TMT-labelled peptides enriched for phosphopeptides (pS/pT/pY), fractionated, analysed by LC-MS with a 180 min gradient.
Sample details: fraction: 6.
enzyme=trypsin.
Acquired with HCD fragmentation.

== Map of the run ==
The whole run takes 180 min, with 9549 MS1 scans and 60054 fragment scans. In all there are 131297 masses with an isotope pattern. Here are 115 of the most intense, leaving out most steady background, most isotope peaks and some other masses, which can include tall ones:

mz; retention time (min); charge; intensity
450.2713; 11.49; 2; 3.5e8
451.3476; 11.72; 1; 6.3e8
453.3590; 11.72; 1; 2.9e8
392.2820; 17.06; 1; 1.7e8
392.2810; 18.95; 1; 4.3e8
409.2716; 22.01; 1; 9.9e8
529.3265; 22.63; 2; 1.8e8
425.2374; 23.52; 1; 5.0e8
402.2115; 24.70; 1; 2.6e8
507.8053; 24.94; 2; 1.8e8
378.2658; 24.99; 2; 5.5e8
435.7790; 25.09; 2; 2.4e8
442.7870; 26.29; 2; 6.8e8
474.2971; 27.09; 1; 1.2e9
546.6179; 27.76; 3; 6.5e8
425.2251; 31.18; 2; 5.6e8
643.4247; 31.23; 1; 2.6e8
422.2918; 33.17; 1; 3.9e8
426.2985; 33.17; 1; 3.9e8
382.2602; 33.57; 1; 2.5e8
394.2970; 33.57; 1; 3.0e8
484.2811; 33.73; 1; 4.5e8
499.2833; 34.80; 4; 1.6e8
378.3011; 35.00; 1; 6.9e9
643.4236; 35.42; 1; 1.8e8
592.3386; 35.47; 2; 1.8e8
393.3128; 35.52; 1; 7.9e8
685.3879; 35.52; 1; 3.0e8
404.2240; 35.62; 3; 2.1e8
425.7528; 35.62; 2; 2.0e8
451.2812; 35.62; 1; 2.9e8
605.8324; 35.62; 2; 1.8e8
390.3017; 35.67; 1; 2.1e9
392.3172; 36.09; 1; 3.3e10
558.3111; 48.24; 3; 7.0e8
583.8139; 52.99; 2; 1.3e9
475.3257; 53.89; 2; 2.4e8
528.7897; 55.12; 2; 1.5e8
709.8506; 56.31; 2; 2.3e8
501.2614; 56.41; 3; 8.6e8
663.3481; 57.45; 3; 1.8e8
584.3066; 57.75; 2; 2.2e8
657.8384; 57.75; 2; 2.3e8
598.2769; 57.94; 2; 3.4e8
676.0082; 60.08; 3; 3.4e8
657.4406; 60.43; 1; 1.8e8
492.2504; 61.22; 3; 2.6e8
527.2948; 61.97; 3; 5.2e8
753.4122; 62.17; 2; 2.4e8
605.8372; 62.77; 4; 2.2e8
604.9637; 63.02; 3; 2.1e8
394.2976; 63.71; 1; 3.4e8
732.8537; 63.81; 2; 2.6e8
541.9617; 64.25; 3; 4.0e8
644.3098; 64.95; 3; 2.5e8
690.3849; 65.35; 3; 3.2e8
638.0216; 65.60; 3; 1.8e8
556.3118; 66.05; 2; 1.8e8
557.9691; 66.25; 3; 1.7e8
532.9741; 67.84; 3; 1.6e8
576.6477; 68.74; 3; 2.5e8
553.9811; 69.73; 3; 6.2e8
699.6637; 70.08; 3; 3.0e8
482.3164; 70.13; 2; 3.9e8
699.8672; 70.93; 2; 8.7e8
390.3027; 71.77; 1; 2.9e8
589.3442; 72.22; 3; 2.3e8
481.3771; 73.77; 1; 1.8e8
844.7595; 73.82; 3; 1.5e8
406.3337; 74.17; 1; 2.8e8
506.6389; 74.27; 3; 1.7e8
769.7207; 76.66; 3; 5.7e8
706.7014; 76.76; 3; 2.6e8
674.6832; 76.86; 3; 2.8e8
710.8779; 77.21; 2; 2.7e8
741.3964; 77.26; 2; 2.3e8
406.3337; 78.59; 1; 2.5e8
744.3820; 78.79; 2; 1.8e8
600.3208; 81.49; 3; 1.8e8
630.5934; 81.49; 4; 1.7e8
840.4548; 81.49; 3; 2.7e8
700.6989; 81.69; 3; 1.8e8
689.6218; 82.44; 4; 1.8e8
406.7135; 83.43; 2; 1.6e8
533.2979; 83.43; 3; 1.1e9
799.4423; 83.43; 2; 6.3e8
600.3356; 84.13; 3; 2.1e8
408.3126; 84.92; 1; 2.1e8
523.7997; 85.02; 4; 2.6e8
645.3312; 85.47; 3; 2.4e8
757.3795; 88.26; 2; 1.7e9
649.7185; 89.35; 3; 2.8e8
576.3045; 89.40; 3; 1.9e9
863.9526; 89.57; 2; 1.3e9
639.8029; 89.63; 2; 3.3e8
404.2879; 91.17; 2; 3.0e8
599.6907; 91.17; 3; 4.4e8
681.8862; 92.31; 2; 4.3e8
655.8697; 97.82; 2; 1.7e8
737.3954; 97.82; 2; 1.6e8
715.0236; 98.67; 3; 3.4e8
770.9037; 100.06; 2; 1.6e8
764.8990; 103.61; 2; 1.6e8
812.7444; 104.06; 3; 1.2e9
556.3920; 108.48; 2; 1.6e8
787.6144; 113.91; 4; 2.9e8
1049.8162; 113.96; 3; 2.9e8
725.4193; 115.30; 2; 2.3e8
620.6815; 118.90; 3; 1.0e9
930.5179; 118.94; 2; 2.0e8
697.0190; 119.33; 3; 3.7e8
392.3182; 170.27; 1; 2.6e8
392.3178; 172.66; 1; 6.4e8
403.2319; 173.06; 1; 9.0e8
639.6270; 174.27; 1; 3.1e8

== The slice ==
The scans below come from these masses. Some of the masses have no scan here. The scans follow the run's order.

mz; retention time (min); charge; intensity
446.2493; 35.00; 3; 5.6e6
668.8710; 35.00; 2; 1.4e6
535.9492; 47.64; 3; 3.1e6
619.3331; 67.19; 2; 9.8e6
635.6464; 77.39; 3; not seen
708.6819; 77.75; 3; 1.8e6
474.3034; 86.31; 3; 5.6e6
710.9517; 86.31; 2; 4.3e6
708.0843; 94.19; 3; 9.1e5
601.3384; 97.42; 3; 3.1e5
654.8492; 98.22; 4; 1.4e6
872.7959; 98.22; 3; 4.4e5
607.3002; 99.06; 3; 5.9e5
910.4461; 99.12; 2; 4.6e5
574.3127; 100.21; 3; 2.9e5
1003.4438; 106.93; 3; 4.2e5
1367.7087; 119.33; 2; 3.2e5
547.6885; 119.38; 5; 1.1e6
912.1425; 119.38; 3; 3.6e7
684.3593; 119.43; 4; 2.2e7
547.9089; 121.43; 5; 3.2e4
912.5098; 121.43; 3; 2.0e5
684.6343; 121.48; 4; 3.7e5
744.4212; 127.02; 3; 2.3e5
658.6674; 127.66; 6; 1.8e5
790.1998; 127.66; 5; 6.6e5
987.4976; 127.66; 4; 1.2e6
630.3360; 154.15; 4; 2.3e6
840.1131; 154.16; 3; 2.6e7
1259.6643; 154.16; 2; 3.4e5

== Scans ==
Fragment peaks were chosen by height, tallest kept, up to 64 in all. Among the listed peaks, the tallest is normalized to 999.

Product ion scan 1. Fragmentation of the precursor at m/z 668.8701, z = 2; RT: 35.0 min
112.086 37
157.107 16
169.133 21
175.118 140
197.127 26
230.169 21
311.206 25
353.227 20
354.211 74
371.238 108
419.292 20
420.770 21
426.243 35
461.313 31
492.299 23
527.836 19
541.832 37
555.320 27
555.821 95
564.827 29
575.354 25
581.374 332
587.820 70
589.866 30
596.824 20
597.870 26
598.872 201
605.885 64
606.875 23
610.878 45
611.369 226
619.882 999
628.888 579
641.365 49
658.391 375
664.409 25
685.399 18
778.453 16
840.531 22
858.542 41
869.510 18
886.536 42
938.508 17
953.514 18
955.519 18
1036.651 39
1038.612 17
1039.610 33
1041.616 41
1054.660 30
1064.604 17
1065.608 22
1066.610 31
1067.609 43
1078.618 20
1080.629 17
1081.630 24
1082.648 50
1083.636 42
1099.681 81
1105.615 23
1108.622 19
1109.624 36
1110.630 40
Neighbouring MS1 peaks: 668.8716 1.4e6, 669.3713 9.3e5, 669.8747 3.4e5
Marked peaks:
R-NH3 immonium 112.086
y1-H2O+ 157.107
int(PV-CO) 169.133
y1+ 175.118
int(PV) 197.127
y3-H2O+ 353.227
y3-NH3+ 354.211
y3+ 371.238
b1+ 461.313
b2+ 575.354
y5+ 581.374
precursor-H3PO4++ 619.882
b3-H3PO4+ 658.391
y6-H3PO4+ 664.409
y7-H3PO4+ 778.453
Proposed peptides:
- [TMTpro]-RNT[Phospho]PIPVR: confident

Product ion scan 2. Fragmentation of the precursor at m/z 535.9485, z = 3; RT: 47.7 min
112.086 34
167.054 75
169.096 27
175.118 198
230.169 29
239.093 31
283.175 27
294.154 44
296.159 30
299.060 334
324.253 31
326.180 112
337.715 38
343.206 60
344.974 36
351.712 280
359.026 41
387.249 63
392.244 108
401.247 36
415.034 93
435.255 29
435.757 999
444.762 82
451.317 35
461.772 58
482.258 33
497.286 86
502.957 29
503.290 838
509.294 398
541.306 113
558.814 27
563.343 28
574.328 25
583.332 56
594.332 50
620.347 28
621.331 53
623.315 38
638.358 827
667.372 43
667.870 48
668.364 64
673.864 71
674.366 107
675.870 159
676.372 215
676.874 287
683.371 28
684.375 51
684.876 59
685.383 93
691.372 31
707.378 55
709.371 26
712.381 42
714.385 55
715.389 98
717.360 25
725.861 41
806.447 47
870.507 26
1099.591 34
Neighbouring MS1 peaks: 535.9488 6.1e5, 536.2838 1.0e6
Marked peaks:
R-NH3 immonium 112.086
int(PA) 169.096
y1+ 175.118
int(PPT) 296.159
y3-NH3+ 326.180
y3+ 343.206
b4++ 351.712
b1+ 392.244
b5++ 401.247
b6-H3PO4++ 435.757
precursor-H3PO4+++ 503.290
y5+ 541.306
y11-H3PO4++ 558.814
b9-H3PO4++ 583.332
y6-H2O+ 620.347
y6-NH3+ 621.331
b9-H2O++ 623.315
y6+ 638.358
b11-H3PO4++ 667.372
b11-H3PO4++ 13C 667.870
y7-H3PO4+ 707.378
y8-H3PO4+ 806.447
b6-H3PO4+ 870.507
Proposed peptides:
- [TMTpro]-SPGRVS[Phospho]PPTPAR: confident

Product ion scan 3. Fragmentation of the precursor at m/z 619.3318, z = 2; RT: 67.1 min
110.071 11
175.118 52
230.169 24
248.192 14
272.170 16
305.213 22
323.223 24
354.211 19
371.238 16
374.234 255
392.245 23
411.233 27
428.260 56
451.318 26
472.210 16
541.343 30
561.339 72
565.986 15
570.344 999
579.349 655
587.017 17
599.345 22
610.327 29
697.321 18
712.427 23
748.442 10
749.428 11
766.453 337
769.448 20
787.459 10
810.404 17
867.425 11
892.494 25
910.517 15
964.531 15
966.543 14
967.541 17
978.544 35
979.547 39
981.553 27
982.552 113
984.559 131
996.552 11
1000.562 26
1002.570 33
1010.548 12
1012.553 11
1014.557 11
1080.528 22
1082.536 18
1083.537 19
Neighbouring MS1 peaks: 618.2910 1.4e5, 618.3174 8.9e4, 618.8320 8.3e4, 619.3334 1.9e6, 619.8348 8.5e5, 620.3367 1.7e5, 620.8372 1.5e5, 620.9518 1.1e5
Marked peaks:
y1+ 175.118
intact tag 305.213
y3-NH3+ 354.211
y3+ 371.238
y4-NH3+ 411.233
y4+ 428.260
b1+ 472.210
y5+ 541.343
precursor-H3PO4++ 570.344
b3-H3PO4+ 599.345
precursor-H2O++ 610.327
b3+ 697.321
b4-H3PO4+ 712.427
y7-NH3+ 749.428
y7+ 766.453
b5-H3PO4+ 769.448
b4+ 810.404
b5+ 867.425
Proposed peptides:
- [TMTpro]-S[Phospho]PQLGPVR: confident

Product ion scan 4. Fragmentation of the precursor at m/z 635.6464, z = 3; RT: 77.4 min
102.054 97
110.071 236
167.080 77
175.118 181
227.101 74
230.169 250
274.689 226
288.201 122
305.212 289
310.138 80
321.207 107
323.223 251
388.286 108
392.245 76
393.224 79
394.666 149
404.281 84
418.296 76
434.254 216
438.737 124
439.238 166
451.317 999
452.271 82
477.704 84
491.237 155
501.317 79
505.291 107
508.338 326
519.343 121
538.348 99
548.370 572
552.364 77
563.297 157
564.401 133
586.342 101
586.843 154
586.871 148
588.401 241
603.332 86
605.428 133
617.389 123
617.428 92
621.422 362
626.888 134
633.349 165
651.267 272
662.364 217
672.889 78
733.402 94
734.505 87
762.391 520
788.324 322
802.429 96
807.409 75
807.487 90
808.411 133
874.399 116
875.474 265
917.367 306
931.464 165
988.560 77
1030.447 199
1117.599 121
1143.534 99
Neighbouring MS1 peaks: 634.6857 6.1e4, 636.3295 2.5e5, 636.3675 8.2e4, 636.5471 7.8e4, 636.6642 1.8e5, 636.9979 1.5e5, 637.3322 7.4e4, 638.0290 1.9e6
Marked peaks:
E immonium 102.054
H immonium 110.071
y1+ 175.118
intact tag 305.212
y6++ 394.666
b1+ 434.254
y4+ 491.237
b2+ 505.291
b3+ 633.349
y5+ 651.267
b4+ 762.391
y6+ 788.324
b5+ 875.474
y7+ 917.367
b6+ 988.560
y8+ 1030.447
b7+ 1117.599
y9+ 1143.534
Proposed peptides:
- [TMTpro]-EAQELLEHC[Carbamidomethyl]GVC[Carbamidomethyl]R: confident

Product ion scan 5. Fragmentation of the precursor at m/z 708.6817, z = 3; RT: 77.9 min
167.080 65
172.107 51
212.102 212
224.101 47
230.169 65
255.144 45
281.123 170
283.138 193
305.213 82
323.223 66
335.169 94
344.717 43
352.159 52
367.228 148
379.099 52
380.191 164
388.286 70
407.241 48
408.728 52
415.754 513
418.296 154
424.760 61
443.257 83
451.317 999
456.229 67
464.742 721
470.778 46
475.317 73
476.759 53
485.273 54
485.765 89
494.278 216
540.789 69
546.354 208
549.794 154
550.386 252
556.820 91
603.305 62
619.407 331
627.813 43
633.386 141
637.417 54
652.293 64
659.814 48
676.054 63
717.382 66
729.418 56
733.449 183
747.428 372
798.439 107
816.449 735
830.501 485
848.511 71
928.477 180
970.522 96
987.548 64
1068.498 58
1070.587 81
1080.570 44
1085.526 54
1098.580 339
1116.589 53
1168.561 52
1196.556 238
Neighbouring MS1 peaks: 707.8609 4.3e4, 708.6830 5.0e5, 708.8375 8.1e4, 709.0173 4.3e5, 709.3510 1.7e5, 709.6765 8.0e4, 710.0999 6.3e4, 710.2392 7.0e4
Marked peaks:
int(PN) 212.102
int(PGQ) 283.138
intact tag 305.213
y4-H3PO4++ 367.228
int(NS[Phospho]P) 379.099
int(PGQP) 380.191
y5-H3PO4++ 415.754
b1+ 418.296
y1+ 451.317
y5-NH3++ 456.229
y5++ 464.742
b2+ 475.317
b3+ 546.354
y2+ 550.386
y8-H3PO4++ 556.820
y3-H3PO4+ 619.407
b4+ 633.386
y3+ 717.382
b5-H2O+ 729.418
y4-H3PO4+ 733.449
b5+ 747.428
b6-H3PO4+ 816.449
y5-H3PO4+ 830.501
y5+ 928.477
b8-H3PO4+ 970.522
b8+ 1068.498
b9-H3PO4+ 1098.580
a9+ 1168.561
b9+ 1196.556
Proposed peptides:
- [TMTpro]-LGASNS[Phospho]PGQPNS[Phospho]VK[TMTpro]: confident

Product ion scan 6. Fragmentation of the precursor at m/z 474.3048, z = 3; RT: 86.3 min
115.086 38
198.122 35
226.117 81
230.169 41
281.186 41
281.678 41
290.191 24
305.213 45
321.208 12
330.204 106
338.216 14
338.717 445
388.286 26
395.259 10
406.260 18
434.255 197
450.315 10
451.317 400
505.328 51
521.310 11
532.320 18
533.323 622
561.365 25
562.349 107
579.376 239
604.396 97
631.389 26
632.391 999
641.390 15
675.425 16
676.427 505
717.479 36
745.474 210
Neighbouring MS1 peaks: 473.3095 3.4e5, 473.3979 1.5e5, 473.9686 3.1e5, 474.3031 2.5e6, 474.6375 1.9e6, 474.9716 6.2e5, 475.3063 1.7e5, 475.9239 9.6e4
Marked peaks:
int(PQ-CO) 198.122
int(PQ) 226.117
y2-NH3++ 281.678
y2++ 290.191
intact tag 305.213
y3-NH3++ 330.204
y3++ 338.717
y4++ 395.259
a1+ 406.260
b1+ 434.255
y1+ 451.317
a2+ 505.328
b2+ 533.323
y2-H2O+ 561.365
y2-NH3+ 562.349
y2+ 579.376
a3+ 604.396
b3+ 632.391
y3+ 676.427
a4+ 717.479
b4+ 745.474
Proposed peptides:
- [TMTpro]-EVVIPQK[TMTpro]: confident

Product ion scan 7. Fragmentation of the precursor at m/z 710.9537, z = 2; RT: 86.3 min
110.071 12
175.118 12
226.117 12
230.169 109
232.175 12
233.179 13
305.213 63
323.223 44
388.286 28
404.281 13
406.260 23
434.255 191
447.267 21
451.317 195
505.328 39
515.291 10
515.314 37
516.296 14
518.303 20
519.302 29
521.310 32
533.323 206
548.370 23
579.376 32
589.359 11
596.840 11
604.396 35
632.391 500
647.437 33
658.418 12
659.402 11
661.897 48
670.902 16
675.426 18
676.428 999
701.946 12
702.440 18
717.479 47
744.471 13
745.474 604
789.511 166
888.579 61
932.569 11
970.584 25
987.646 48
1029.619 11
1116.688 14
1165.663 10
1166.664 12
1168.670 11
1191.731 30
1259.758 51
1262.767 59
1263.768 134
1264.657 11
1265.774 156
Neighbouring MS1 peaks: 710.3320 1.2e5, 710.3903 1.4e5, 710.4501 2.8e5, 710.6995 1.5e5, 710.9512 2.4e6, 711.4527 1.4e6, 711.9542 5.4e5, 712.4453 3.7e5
Same neutral mass as scan 6, in a different charge state and at about the same time. Recurring here: scan 6's b1+, b2+, b3+, b4+, y1+, y2+ and y3+.
Marked peaks:
int(PQ) 226.117
intact tag 305.213
a1+ 406.260
b1+ 434.255
y1+ 451.317
a2+ 505.328
b2-H2O+ 515.314
b2+ 533.323
y2+ 579.376
a3+ 604.396
b3+ 632.391
y3-H2O+ 658.418
y3-NH3+ 659.402
y3+ 676.428
precursor-H2O++ 701.946
precursor-NH3++ 702.440
a4+ 717.479
b4+ 745.474
y4+ 789.511
y5+ 888.579
b6+ 970.584
y6+ 987.646
Proposed peptides:
- [TMTpro]-EVVIPQK[TMTpro]: confident

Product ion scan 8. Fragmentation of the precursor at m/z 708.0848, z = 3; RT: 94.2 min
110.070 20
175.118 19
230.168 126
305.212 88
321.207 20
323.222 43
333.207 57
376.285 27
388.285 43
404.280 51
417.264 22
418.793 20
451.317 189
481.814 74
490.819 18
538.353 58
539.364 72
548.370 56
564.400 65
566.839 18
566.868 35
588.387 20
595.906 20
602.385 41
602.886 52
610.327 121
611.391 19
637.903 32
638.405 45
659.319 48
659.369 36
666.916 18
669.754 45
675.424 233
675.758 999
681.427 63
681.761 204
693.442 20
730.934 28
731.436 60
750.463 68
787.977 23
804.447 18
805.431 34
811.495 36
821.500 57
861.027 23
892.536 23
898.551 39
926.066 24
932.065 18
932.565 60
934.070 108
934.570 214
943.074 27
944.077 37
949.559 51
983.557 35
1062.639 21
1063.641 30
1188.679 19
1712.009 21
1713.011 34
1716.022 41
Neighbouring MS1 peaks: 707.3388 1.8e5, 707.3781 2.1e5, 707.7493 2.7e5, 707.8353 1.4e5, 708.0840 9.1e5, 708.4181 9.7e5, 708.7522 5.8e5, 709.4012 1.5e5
Marked peaks:
intact tag 305.212
a1+ 376.285
b1+ 404.280
b2++ 418.793
y1+ 451.317
b4-H3PO4++ 481.814
b5-H3PO4++ 538.353
y2+ 564.400
b6-H3PO4++ 566.868
b7-H3PO4++ 602.385
b7-H3PO4++ 13C 602.886
b8-H3PO4++ 637.903
b8-H3PO4++ 13C 638.405
precursor-H3PO4+++ 675.424
y3+ 693.442
b10-H3PO4++ 730.934
y4+ 750.463
y5+ 821.500
y6+ 892.536
y7+ 949.559
y8+ 1062.639
y10-H3PO4+ 1188.679
Proposed peptides:
- [TMTpro]-VK[TMTpro]GS[Phospho]LGAAGELK[TMTpro]: confident

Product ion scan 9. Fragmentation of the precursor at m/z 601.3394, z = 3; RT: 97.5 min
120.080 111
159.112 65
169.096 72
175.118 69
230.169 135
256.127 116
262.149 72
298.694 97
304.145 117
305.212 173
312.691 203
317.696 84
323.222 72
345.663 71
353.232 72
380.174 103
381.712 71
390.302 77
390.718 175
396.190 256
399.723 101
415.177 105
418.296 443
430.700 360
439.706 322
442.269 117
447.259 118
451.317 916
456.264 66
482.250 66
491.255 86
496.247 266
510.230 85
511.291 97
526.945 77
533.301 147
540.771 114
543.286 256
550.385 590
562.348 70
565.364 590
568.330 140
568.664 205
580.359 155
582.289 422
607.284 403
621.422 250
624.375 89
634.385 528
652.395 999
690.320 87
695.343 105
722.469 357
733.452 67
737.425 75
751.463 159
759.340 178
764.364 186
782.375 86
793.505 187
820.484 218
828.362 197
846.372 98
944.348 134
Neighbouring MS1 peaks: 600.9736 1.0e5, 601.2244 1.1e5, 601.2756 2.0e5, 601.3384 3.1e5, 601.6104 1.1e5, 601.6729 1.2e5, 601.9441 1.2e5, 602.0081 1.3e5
Marked peaks:
intact tag 305.212
b3-H3PO4++ 312.691
b4-H2O++ 396.190
b5-H3PO4++ 399.723
b5-H2O++ 439.706
b1+ 442.269
y1+ 451.317
b6-H3PO4++ 456.264
b6-H2O++ 496.247
b2-H3PO4+ 511.291
b7++ 540.771
y2+ 550.385
b8-H2O++ 582.289
y3+ 621.422
b3-H3PO4+ 624.375
y4+ 722.469
y5+ 793.505
Proposed peptides:
- [TMTpro]-HS[Phospho]LSSLATAVK[TMTpro]: fairly confident

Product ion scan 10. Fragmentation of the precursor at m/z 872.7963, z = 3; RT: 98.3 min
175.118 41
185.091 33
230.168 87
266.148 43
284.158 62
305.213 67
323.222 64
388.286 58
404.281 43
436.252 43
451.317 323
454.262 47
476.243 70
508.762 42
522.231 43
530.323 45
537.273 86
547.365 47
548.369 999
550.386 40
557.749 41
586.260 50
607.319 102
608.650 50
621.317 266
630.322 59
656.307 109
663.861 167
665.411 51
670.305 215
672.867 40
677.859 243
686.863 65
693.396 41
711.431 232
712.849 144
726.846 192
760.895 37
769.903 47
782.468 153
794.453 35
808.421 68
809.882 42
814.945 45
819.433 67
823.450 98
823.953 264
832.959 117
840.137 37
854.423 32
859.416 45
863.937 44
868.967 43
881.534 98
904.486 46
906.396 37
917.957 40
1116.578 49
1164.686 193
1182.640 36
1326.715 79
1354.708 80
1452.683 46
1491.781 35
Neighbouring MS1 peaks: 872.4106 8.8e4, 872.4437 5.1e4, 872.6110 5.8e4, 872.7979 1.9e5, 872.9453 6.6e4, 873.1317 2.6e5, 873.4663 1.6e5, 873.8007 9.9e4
Marked peaks:
int(PS) 185.091
int(PSV-H2O) 266.148
int(PSV) 284.158
intact tag 305.213
y1+ 451.317
int(PSVVA) 454.262
b6-H3PO4++ 508.762
b5++ 522.231
b7-H3PO4++ 537.273
y2+ 548.369
b6++ 557.749
b7++ 586.260
b9-H3PO4++ 621.317
b9++ 670.305
b10-H3PO4++ 677.859
b3-H3PO4+ 693.396
y3+ 711.431
b10++ 726.846
b12-H3PO4++ 769.903
y4+ 782.468
b4-H3PO4+ 808.421
b12-H2O++ 809.882
b13-H3PO4++ 819.433
precursor-H3PO4+++ 840.137
b13-H2O++ 859.416
b14-H3PO4++ 868.967
y5+ 881.534
b15-H3PO4++ 904.486
b4+ 906.396
b14++ 917.957
y8+ 1164.686
b10-H3PO4+ 1354.708
b10+ 1452.683
Proposed peptides:
- [TMTpro]-RYS[Phospho]DHAGPAIPSVVAYPK[TMTpro]: confident

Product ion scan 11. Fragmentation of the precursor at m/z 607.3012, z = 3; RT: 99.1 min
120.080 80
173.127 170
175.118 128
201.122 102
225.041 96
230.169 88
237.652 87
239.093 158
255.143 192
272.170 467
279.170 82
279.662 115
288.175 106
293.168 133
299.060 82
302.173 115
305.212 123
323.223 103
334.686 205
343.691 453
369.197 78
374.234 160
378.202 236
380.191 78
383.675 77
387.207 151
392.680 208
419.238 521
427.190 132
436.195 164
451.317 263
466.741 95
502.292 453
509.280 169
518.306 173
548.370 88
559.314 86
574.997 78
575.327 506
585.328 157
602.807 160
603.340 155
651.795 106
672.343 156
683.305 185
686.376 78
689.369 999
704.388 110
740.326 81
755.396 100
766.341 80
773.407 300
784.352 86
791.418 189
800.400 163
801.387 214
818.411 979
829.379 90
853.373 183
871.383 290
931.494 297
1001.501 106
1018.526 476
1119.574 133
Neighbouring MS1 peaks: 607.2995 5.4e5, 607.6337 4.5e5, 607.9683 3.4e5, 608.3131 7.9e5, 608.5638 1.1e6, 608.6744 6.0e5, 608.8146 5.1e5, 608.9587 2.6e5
Marked peaks:
F immonium 120.080
int(SL-CO) 173.127
y1+ 175.118
int(SL) 201.122
y2-NH3+ 255.143
y2+ 272.170
intact tag 305.212
y3+ 419.238
b2-H3PO4+ 502.292
y4+ 518.306
y5+ 575.327
b3-H3PO4+ 603.340
y6-NH3+ 672.343
b3-H2O+ 683.305
y6+ 689.369
b4-H3PO4+ 704.388
b4-H2O+ 784.352
b5-H3PO4+ 791.418
y7-H2O+ 800.400
y7-NH3+ 801.387
y7+ 818.411
b5-H2O+ 871.383
y8+ 931.494
y9-NH3+ 1001.501
y9+ 1018.526
y10+ 1119.574
Proposed peptides:
- [TMTpro]-S[Phospho]QTTSLENGVFPR: confident

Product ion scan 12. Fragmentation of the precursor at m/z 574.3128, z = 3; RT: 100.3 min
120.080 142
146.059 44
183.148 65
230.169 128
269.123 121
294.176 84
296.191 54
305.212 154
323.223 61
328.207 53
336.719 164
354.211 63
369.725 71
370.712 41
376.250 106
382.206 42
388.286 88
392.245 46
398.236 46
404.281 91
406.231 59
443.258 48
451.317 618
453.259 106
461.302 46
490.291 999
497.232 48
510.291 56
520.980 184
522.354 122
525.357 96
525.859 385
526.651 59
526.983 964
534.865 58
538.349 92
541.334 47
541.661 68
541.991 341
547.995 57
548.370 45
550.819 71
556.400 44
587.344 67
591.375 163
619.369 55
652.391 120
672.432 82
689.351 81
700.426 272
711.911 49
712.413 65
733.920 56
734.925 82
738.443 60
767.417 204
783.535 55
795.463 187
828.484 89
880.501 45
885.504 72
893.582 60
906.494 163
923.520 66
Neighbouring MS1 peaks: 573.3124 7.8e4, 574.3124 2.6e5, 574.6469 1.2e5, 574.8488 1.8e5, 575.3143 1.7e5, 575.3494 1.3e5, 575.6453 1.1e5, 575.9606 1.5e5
Marked peaks:
F immonium 120.080
y3-H3PO4++ 296.191
intact tag 305.212
y4-H3PO4++ 369.725
b1+ 376.250
y5-H3PO4++ 398.236
y1+ 451.317
b2+ 490.291
y2+ 522.354
b3+ 587.344
y3-H3PO4+ 591.375
a4+ 672.432
y3+ 689.351
b4+ 700.426
y4-H3PO4+ 738.443
y5-H3PO4+ 795.463
b5+ 828.484
b6+ 885.504
y6-H3PO4+ 923.520
Proposed peptides:
- [TMTpro]-ANPIQGFS[Phospho]AK[TMTpro]: confident

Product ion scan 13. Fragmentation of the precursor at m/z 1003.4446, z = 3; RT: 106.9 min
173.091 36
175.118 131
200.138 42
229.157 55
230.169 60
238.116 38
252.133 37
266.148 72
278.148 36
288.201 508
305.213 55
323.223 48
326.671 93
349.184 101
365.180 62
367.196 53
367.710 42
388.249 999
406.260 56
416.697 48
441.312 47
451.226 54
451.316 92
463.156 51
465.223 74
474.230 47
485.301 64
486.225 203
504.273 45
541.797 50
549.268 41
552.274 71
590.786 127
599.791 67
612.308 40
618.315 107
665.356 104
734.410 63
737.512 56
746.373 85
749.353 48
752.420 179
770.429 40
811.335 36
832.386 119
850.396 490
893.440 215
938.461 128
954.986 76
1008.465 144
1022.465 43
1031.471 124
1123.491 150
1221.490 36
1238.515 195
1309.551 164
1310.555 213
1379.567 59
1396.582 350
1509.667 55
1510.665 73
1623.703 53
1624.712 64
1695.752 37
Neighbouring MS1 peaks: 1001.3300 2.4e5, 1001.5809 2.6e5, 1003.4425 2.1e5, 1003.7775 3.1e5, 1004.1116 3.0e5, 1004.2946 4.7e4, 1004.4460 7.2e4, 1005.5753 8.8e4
Marked peaks:
int(AT) 173.091
y1+ 175.118
int(PPA) 266.148
y2+ 288.201
intact tag 305.213
y6-NH3++ 365.180
int(TPPA) 367.196
int(PPS[Phospho]T) 463.156
b2-H3PO4+ 485.301
b1+ 486.225
y4+ 504.273
int(PPATAN) 552.274
y5+ 618.315
y6+ 746.373
b4-H3PO4+ 749.353
b5-H3PO4+ 850.396
y7+ 893.440
y8+ 1008.465
y19-NH3++ 1022.465
y9+ 1123.491
y10-NH3+ 1221.490
y10+ 1238.515
y11+ 1309.551
y11+ 13C 1310.555
y12-NH3+ 1379.567
y12+ 1396.582
y13+ 1509.667
y13+ 13C 1510.665
y14+ 1623.703
y14+ 13C 1624.712
Proposed peptides:
- [TMTpro]-T[Phospho]PPS[Phospho]TPPATANLSADDDFQNTDLR: tentative
- [TMTpro]-T[Phospho]PPST[Phospho]PPATANLSADDDFQNTDLR: doubtful
- [TMTpro]-T[Phospho]PPSTPPAT[Phospho]ANLSADDDFQNTDLR: doubtful
Positional isomers that this scan does not fully resolve.

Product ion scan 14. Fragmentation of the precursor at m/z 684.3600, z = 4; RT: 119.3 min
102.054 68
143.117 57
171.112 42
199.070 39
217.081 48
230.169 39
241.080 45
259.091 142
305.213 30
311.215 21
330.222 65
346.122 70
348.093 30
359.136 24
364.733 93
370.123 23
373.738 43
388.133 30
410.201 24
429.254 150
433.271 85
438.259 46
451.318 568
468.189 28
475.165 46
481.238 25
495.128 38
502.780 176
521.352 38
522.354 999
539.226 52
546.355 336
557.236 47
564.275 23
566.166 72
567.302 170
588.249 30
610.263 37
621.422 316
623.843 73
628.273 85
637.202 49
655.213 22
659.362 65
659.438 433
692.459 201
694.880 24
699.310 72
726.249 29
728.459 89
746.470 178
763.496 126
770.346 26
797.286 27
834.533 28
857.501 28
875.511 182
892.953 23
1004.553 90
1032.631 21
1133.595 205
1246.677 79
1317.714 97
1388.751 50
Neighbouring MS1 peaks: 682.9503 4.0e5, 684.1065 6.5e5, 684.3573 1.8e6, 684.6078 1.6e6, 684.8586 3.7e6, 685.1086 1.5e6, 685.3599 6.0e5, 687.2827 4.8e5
Marked peaks:
E immonium 102.054
int(AV-CO) 143.117
int(AV) 171.112
int(SE-H2O) 199.070
int(SE) 217.081
int(EE-H2O) 241.080
int(EE) 259.091
intact tag 305.213
y3++ 311.215
int(SEE) 346.122
int(EEE-H2O) 370.123
y5-NH3++ 373.738
int(EEE) 388.133
b2+ 433.271
y1+ 451.318
int(SEEE) 475.165
y2+ 522.354
b3+ 546.355
y3+ 621.422
b4+ 659.438
y4+ 692.459
b5-H2O+ 728.459
b5+ 746.470
y5+ 763.496
y6+ 834.533
b6-H2O+ 857.501
b6+ 875.511
b7+ 1004.553
y8+ 1032.631
b8+ 1133.595
b9+ 1246.677
b10+ 1317.714
b11+ 1388.751
Proposed peptides:
- [TMTpro]-GAILSEEELAAM[Oxidation]S[Phospho]PTAAAVAK[TMTpro]: confident

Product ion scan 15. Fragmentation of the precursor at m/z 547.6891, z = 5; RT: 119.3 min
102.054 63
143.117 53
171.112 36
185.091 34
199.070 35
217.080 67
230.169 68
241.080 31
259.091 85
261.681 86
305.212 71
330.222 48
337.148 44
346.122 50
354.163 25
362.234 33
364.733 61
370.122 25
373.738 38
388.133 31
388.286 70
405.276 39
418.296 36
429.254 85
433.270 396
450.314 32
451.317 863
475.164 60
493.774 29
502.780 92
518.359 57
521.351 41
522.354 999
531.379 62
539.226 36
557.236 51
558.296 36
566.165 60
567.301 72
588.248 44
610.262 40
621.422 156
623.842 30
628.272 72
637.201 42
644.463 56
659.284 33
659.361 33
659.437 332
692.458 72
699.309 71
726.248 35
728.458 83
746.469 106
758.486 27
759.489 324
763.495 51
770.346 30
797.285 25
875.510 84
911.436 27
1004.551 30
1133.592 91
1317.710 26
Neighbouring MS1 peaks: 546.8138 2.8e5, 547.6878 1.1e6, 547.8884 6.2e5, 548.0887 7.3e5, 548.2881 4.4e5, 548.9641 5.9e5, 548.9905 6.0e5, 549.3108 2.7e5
Same neutral mass as scan 14, in a different charge state and at about the same time. The peaks in common include that scan's b7+, b8+, b10+, y1+, y2+, y3+, y4+ and y5+.
Marked peaks:
E immonium 102.054
int(AV-CO) 143.117
int(AV) 171.112
int(SE-H2O) 199.070
int(SE) 217.080
int(EE-H2O) 241.080
int(EE) 259.091
y2++ 261.681
intact tag 305.212
int(SEE) 346.122
b1+ 362.234
int(EEE-H2O) 370.122
y5-NH3++ 373.738
int(EEE) 388.133
a2+ 405.276
b2+ 433.270
y1+ 451.317
int(SEEE) 475.164
a3+ 518.359
y2+ 522.354
y3+ 621.422
b4+ 659.437
y4+ 692.458
b5-H2O+ 728.458
b5+ 746.469
y5+ 763.495
b6+ 875.510
b7+ 1004.551
b8+ 1133.592
b10+ 1317.710
Proposed peptides:
- [TMTpro]-GAILSEEELAAM[Oxidation]S[Phospho]PTAAAVAK[TMTpro]: fairly confident
- [TMTpro]-GAILSEEELAAM[Oxidation]SPT[Phospho]AAAVAK[TMTpro]: doubtful
Positional isomers that this scan does not fully resolve.

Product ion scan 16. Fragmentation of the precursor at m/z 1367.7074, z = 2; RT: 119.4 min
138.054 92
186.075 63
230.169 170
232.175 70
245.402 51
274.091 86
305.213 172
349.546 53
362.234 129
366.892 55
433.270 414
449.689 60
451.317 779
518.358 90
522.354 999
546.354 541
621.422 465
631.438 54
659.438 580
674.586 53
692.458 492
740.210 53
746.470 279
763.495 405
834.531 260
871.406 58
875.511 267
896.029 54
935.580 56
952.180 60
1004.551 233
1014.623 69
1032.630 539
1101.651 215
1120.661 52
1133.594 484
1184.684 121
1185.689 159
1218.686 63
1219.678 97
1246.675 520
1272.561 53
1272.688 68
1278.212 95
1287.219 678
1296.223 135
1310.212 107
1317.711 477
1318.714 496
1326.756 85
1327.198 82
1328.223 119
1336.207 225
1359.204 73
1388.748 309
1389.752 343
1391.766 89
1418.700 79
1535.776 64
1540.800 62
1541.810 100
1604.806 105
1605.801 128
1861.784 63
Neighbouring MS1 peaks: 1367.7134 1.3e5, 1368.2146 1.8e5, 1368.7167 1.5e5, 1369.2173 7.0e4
The same neutral mass as scan 15, in a different charge state and at about the same time. Shared peaks include scan 15's b7+, b8+, b10+, y1+, y2+, y3+, y4+ and y5+.
Marked peaks:
intact tag 305.213
b1+ 362.234
b2+ 433.270
y1+ 451.317
a3+ 518.358
y2+ 522.354
b3+ 546.354
y3+ 621.422
a4+ 631.438
b4+ 659.438
y4+ 692.458
b5+ 746.470
y5+ 763.495
y6+ 834.531
b6+ 875.511
y7+ 935.580
b7+ 1004.551
y8-H2O+ 1014.623
y8+ 1032.630
y9-H3PO4+ 1101.651
b8+ 1133.594
a9+ 1218.686
b9+ 1246.675
b10+ 1317.711
precursor-H3PO4++ 1318.714
precursor-NH3++ 1359.204
b11+ 1388.748
b11+ 13C 1389.752
b12+ 1535.776
b13-H3PO4+ 1604.806
b13-H3PO4+ 13C 1605.801
Proposed peptides:
- [TMTpro]-GAILSEEELAAM[Oxidation]S[Phospho]PTAAAVAK[TMTpro]: confident

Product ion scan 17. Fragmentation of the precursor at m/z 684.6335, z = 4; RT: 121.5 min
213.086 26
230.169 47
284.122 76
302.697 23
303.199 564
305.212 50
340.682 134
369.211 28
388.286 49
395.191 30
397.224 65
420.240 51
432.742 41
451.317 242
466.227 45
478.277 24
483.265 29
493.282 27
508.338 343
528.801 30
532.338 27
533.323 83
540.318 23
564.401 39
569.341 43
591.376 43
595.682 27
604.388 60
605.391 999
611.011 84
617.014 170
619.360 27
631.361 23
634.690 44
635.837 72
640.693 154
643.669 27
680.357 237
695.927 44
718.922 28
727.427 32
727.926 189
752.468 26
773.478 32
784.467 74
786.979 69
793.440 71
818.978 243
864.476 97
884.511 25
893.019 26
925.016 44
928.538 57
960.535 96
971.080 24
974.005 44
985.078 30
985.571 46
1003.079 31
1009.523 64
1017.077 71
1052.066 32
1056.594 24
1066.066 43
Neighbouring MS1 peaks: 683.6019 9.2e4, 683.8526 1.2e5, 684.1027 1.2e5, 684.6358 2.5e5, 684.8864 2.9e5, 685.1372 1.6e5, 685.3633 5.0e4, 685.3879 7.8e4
Marked peaks:
int(PD) 213.086
int(PDA) 284.122
y3++ 303.199
intact tag 305.212
b1+ 420.240
y1+ 451.317
y2+ 508.338
b2+ 533.323
int(TGK[TMTpro]) 591.376
y3+ 605.391
b3+ 680.357
b8-H2O++ 718.922
b8++ 727.926
b9++ 784.467
b4+ 793.440
b10-H3PO4++ 818.978
b5+ 864.476
b12-H3PO4++ 925.016
b13-H3PO4++ 960.535
b12++ 974.005
b13++ 1009.523
b14-H3PO4++ 1017.077
b14++ 1066.066
Proposed peptides:
- [TMTpro]-DIM[Oxidation]LATGK[TMTpro]LS[Phospho]PDAIPGK[TMTpro]: confident

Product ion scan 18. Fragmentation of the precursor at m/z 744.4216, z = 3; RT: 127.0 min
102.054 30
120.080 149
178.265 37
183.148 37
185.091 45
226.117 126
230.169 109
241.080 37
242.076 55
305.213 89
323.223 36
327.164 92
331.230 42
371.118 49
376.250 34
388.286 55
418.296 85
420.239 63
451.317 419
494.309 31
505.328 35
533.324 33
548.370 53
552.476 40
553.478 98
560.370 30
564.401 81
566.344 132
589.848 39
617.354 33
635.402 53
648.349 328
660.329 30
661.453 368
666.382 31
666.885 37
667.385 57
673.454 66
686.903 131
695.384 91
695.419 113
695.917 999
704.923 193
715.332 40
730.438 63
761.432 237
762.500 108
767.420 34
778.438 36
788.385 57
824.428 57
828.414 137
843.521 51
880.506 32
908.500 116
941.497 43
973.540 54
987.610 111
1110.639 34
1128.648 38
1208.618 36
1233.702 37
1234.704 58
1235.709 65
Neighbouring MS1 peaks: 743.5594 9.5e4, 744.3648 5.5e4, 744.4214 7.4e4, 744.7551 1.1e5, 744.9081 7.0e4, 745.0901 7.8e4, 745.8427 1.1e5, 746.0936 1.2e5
Marked peaks:
intact tag 305.213
int(TPQ) 327.164
y3++ 331.230
y1+ 451.317
y6++ 494.309
y2+ 564.401
b4-H3PO4+ 617.354
y3+ 661.453
b4+ 715.332
b5-H3PO4+ 730.438
y4+ 762.500
b5+ 828.414
b6-H3PO4+ 843.521
b6+ 941.497
y6+ 987.610
Proposed peptides:
- [TMTpro]-SVS[Phospho]GLLTTTPQTPIK[TMTpro]: fairly confident
- [TMTpro]-S[Phospho]VSGLLTTTPQTPIK[TMTpro]: doubtful
Positional isomers that this scan does not fully resolve.

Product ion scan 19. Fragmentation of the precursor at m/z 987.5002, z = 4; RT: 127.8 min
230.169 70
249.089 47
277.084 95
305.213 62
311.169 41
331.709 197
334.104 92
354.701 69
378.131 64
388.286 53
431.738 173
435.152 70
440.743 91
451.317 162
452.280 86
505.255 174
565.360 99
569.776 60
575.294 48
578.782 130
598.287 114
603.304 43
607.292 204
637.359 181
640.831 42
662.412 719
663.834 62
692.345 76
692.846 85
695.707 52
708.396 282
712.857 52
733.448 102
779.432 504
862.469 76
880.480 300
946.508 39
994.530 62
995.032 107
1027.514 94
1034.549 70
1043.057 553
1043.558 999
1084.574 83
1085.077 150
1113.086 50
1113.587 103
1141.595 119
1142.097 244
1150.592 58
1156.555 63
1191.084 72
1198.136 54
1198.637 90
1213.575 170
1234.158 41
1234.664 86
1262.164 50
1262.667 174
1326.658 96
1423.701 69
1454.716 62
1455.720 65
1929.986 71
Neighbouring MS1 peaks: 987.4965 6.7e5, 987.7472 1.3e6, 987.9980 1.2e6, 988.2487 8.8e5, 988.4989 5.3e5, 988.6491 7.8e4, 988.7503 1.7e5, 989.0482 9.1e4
Marked peaks:
int(TM[Oxidation]) 249.089
int(M[Oxidation]E) 277.084
intact tag 305.213
y3++ 331.709
int(M[Oxidation]EG) 334.104
int(TM[Oxidation]E) 378.131
int(TM[Oxidation]EG) 435.152
y1+ 451.317
b1+ 452.280
y2+ 565.360
b3+ 637.359
y3+ 662.412
y17+++ 695.707
b4+ 708.396
y4+ 733.448
b5+ 779.432
b6-H2O+ 862.469
b6+ 880.480
y16++ 994.530
y16++ 13C 995.032
b7+ 1027.514
y17-NH3++ 1034.549
y17++ 1043.057
y17++ 13C 1043.558
y18-H3PO4++ 1084.574
y18-H3PO4++ 13C 1085.077
y19-H3PO4++ 1113.086
y19-H3PO4++ 13C 1113.587
y20-H3PO4++ 1141.595
y20-H3PO4++ 13C 1142.097
b8+ 1156.555
y21-H3PO4++ 1198.136
y21-H3PO4++ 13C 1198.637
b9+ 1213.575
y9+ 1234.664
y23-H3PO4++ 1262.164
b10-CH4SO+ 1262.667
b10+ 1326.658
b12+ 1454.716
b12+ 13C 1455.720
Proposed peptides:
- [TMTpro]-FGQAATM[Oxidation]EGIGAIGGT[Phospho]PPAFNRPAPGAEFAPNK[TMTpro]: confident

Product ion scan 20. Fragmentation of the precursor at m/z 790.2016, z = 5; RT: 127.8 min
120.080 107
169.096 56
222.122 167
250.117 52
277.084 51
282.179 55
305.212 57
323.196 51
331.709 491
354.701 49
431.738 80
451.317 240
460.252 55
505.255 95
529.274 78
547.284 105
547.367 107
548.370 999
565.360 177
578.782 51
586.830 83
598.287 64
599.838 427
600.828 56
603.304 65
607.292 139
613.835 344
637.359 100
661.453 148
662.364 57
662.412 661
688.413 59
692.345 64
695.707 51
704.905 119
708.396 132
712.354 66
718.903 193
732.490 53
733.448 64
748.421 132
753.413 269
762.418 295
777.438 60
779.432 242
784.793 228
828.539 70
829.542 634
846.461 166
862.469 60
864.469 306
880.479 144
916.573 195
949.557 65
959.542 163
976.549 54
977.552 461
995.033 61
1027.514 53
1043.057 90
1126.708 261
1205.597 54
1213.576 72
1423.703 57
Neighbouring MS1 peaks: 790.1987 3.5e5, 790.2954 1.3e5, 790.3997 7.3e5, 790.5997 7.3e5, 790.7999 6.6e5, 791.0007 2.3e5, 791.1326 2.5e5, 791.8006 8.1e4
Same neutral mass as scan 19, in a different charge state and at about the same time. Recurring here: that scan's b9+, y1+, y2+, y3+, y3++, y4+, y17++ and y17+++.
Marked peaks:
F immonium 120.080
intact tag 305.212
y3-NH3++ 323.196
y3++ 331.709
y1+ 451.317
y2+ 565.360
b3+ 637.359
y3+ 662.412
y17+++ 695.707
b4+ 708.396
y4+ 733.448
b5+ 779.432
b6-H2O+ 862.469
b6+ 880.479
b7+ 1027.514
y17++ 1043.057
b9+ 1213.576
Proposed peptides:
- [TMTpro]-FGQAATM[Oxidation]EGIGAIGGT[Phospho]PPAFNRPAPGAEFAPNK[TMTpro]: fairly confident

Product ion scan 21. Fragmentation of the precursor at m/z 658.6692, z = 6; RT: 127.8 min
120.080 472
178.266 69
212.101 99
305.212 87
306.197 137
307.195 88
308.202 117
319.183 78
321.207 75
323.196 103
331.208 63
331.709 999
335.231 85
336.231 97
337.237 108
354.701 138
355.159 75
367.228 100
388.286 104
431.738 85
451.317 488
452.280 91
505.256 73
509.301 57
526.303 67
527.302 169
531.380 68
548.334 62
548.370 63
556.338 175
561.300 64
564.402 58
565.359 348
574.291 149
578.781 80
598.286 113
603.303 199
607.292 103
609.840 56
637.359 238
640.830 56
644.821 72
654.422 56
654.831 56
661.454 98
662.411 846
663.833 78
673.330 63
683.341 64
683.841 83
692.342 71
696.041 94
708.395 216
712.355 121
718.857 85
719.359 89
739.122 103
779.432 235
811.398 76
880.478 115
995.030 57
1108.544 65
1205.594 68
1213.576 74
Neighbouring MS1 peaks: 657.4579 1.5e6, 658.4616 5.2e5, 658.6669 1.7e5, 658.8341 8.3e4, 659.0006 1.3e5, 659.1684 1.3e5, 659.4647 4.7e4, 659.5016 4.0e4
Same neutral mass as scan 20, at another charge and at about the same time. The peaks in common include scan 20's b4+, b5+, b6+, b9+, y1+, y2+, y3+ and y3++.
Marked peaks:
F immonium 120.080
int(PN) 212.101
intact tag 305.212
y3-NH3++ 323.196
y3++ 331.709
int(PGAE) 355.159
y4++ 367.228
y1+ 451.317
b1+ 452.280
b2+ 509.301
y2-NH3+ 548.334
y2+ 565.359
b3+ 637.359
y3+ 662.411
b4+ 708.395
b5+ 779.432
b6+ 880.478
b9+ 1213.576
Proposed peptides:
- [TMTpro]-FGQAATM[Oxidation]EGIGAIGGT[Phospho]PPAFNRPAPGAEFAPNK[TMTpro]: fairly confident

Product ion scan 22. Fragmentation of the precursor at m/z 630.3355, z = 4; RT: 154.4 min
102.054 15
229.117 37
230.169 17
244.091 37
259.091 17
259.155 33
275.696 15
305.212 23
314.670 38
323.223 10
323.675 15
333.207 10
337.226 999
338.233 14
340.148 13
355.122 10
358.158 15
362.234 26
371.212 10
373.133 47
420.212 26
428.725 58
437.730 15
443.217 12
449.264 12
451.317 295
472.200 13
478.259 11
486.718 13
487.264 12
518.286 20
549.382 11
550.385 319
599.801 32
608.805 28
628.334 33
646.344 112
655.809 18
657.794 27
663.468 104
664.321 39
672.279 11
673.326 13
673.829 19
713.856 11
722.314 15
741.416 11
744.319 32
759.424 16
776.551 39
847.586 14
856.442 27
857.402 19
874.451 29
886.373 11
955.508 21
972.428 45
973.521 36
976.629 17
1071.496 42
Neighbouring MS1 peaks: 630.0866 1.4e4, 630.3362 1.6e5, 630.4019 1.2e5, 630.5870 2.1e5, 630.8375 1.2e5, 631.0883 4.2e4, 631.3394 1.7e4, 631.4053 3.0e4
Marked peaks:
E immonium 102.054
y2++ 275.696
intact tag 305.212
int(EEV-H2O) 340.148
int(NEE-H2O) 355.122
int(EEV) 358.158
b1+ 362.234
int(NEE) 373.133
b2+ 449.264
y1+ 451.317
int(VNEE) 472.200
b3-H3PO4+ 518.286
y2+ 550.385
b4-H3PO4+ 646.344
y3+ 663.468
b4+ 744.319
b5-H3PO4+ 759.424
y4+ 776.551
y5+ 847.586
b5+ 857.402
b6-H3PO4+ 874.451
b6+ 972.428
b7-H3PO4+ 973.521
y6+ 976.629
b7+ 1071.496
Proposed peptides:
- [TMTpro]-GSS[Phospho]QLDVNEEVEALIVK[TMTpro]: fairly confident

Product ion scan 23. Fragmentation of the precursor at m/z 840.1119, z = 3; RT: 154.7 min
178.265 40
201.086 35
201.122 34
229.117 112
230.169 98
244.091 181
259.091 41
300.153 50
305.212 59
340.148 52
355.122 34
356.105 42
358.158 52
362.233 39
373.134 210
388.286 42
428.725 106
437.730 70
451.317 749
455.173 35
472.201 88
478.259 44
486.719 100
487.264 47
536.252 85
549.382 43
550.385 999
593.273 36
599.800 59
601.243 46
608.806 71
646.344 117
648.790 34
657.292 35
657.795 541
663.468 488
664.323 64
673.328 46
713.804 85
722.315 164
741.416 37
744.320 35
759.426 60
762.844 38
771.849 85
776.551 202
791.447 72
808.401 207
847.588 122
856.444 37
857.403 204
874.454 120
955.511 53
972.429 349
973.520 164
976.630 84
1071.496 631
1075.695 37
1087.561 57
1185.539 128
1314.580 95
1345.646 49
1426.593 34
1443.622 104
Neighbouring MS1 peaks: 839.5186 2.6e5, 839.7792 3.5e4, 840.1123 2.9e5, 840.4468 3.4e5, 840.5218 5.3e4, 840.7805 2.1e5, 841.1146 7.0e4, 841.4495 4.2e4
Same neutral mass as scan 22, in a different charge state and at about the same time. Shared peaks include scan 22's b6+, b7+, y1+, y2+, y3+, y4+, y5+ and y6+.
Marked peaks:
int(EA) 201.086
int(LD-CO) 201.122
int(LD) 229.117
int(NE) 244.091
int(EE) 259.091
int(VEA) 300.153
intact tag 305.212
int(EEV-H2O) 340.148
int(NEE-H2O) 355.122
int(EEV) 358.158
b1+ 362.233
int(NEE) 373.134
y1+ 451.317
int(VNEE) 472.201
y2+ 550.385
b4-H3PO4+ 646.344
y3+ 663.468
b4+ 744.320
b5-H3PO4+ 759.426
y4+ 776.551
y5+ 847.588
b5+ 857.403
b6-H3PO4+ 874.454
b6+ 972.429
b7-H3PO4+ 973.520
y6+ 976.630
b7+ 1071.496
y7+ 1075.695
b8-H3PO4+ 1087.561
b8+ 1185.539
b9+ 1314.580
b10-H3PO4+ 1345.646
b10-NH3+ 1426.593
b10+ 1443.622
Proposed peptides:
- [TMTpro]-GSS[Phospho]QLDVNEEVEALIVK[TMTpro]: tentative
- [TMTpro]-GS[Phospho]SQLDVNEEVEALIVK[TMTpro]: doubtful
Positional isomers that this scan does not fully resolve.

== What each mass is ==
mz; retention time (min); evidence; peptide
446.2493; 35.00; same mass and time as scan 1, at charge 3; [TMTpro]-RNT[Phospho]PIPVR
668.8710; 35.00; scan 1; [TMTpro]-RNT[Phospho]PIPVR
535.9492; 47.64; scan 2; [TMTpro]-SPGRVS[Phospho]PPTPAR
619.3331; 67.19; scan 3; [TMTpro]-S[Phospho]PQLGPVR
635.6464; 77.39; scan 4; [TMTpro]-EAQELLEHC[Carbamidomethyl]GVC[Carbamidomethyl]R
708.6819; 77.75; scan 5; [TMTpro]-LGASNS[Phospho]PGQPNS[Phospho]VK[TMTpro]
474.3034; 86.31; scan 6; [TMTpro]-EVVIPQK[TMTpro]
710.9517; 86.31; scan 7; [TMTpro]-EVVIPQK[TMTpro]
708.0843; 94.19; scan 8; [TMTpro]-VK[TMTpro]GS[Phospho]LGAAGELK[TMTpro]
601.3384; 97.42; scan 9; [TMTpro]-HS[Phospho]LSSLATAVK[TMTpro]
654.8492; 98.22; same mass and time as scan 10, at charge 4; [TMTpro]-RYS[Phospho]DHAGPAIPSVVAYPK[TMTpro]
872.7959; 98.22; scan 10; [TMTpro]-RYS[Phospho]DHAGPAIPSVVAYPK[TMTpro]
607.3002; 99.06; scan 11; [TMTpro]-S[Phospho]QTTSLENGVFPR
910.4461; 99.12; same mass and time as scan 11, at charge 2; [TMTpro]-S[Phospho]QTTSLENGVFPR
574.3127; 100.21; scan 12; [TMTpro]-ANPIQGFS[Phospho]AK[TMTpro]
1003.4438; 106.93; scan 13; [TMTpro]-T[Phospho]PPS[Phospho]TPPATANLSADDDFQNTDLR (site uncertain)
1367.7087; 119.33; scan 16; [TMTpro]-GAILSEEELAAM[Oxidation]S[Phospho]PTAAAVAK[TMTpro]
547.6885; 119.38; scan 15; [TMTpro]-GAILSEEELAAM[Oxidation]S[Phospho]PTAAAVAK[TMTpro] (site uncertain)
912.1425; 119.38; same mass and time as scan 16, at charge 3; [TMTpro]-GAILSEEELAAM[Oxidation]S[Phospho]PTAAAVAK[TMTpro]
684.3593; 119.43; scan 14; [TMTpro]-GAILSEEELAAM[Oxidation]S[Phospho]PTAAAVAK[TMTpro]
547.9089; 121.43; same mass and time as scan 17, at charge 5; [TMTpro]-DIM[Oxidation]LATGK[TMTpro]LS[Phospho]PDAIPGK[TMTpro]
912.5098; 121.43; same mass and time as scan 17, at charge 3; [TMTpro]-DIM[Oxidation]LATGK[TMTpro]LS[Phospho]PDAIPGK[TMTpro]
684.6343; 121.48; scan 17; [TMTpro]-DIM[Oxidation]LATGK[TMTpro]LS[Phospho]PDAIPGK[TMTpro]
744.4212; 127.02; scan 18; [TMTpro]-SVS[Phospho]GLLTTTPQTPIK[TMTpro] (site uncertain)
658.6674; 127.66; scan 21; [TMTpro]-FGQAATM[Oxidation]EGIGAIGGT[Phospho]PPAFNRPAPGAEFAPNK[TMTpro]
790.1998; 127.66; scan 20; [TMTpro]-FGQAATM[Oxidation]EGIGAIGGT[Phospho]PPAFNRPAPGAEFAPNK[TMTpro]
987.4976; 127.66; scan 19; [TMTpro]-FGQAATM[Oxidation]EGIGAIGGT[Phospho]PPAFNRPAPGAEFAPNK[TMTpro]
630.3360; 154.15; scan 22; [TMTpro]-GSS[Phospho]QLDVNEEVEALIVK[TMTpro]
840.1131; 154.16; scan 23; [TMTpro]-GSS[Phospho]QLDVNEEVEALIVK[TMTpro] (site uncertain)
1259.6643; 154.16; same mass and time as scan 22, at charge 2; [TMTpro]-GSS[Phospho]QLDVNEEVEALIVK[TMTpro]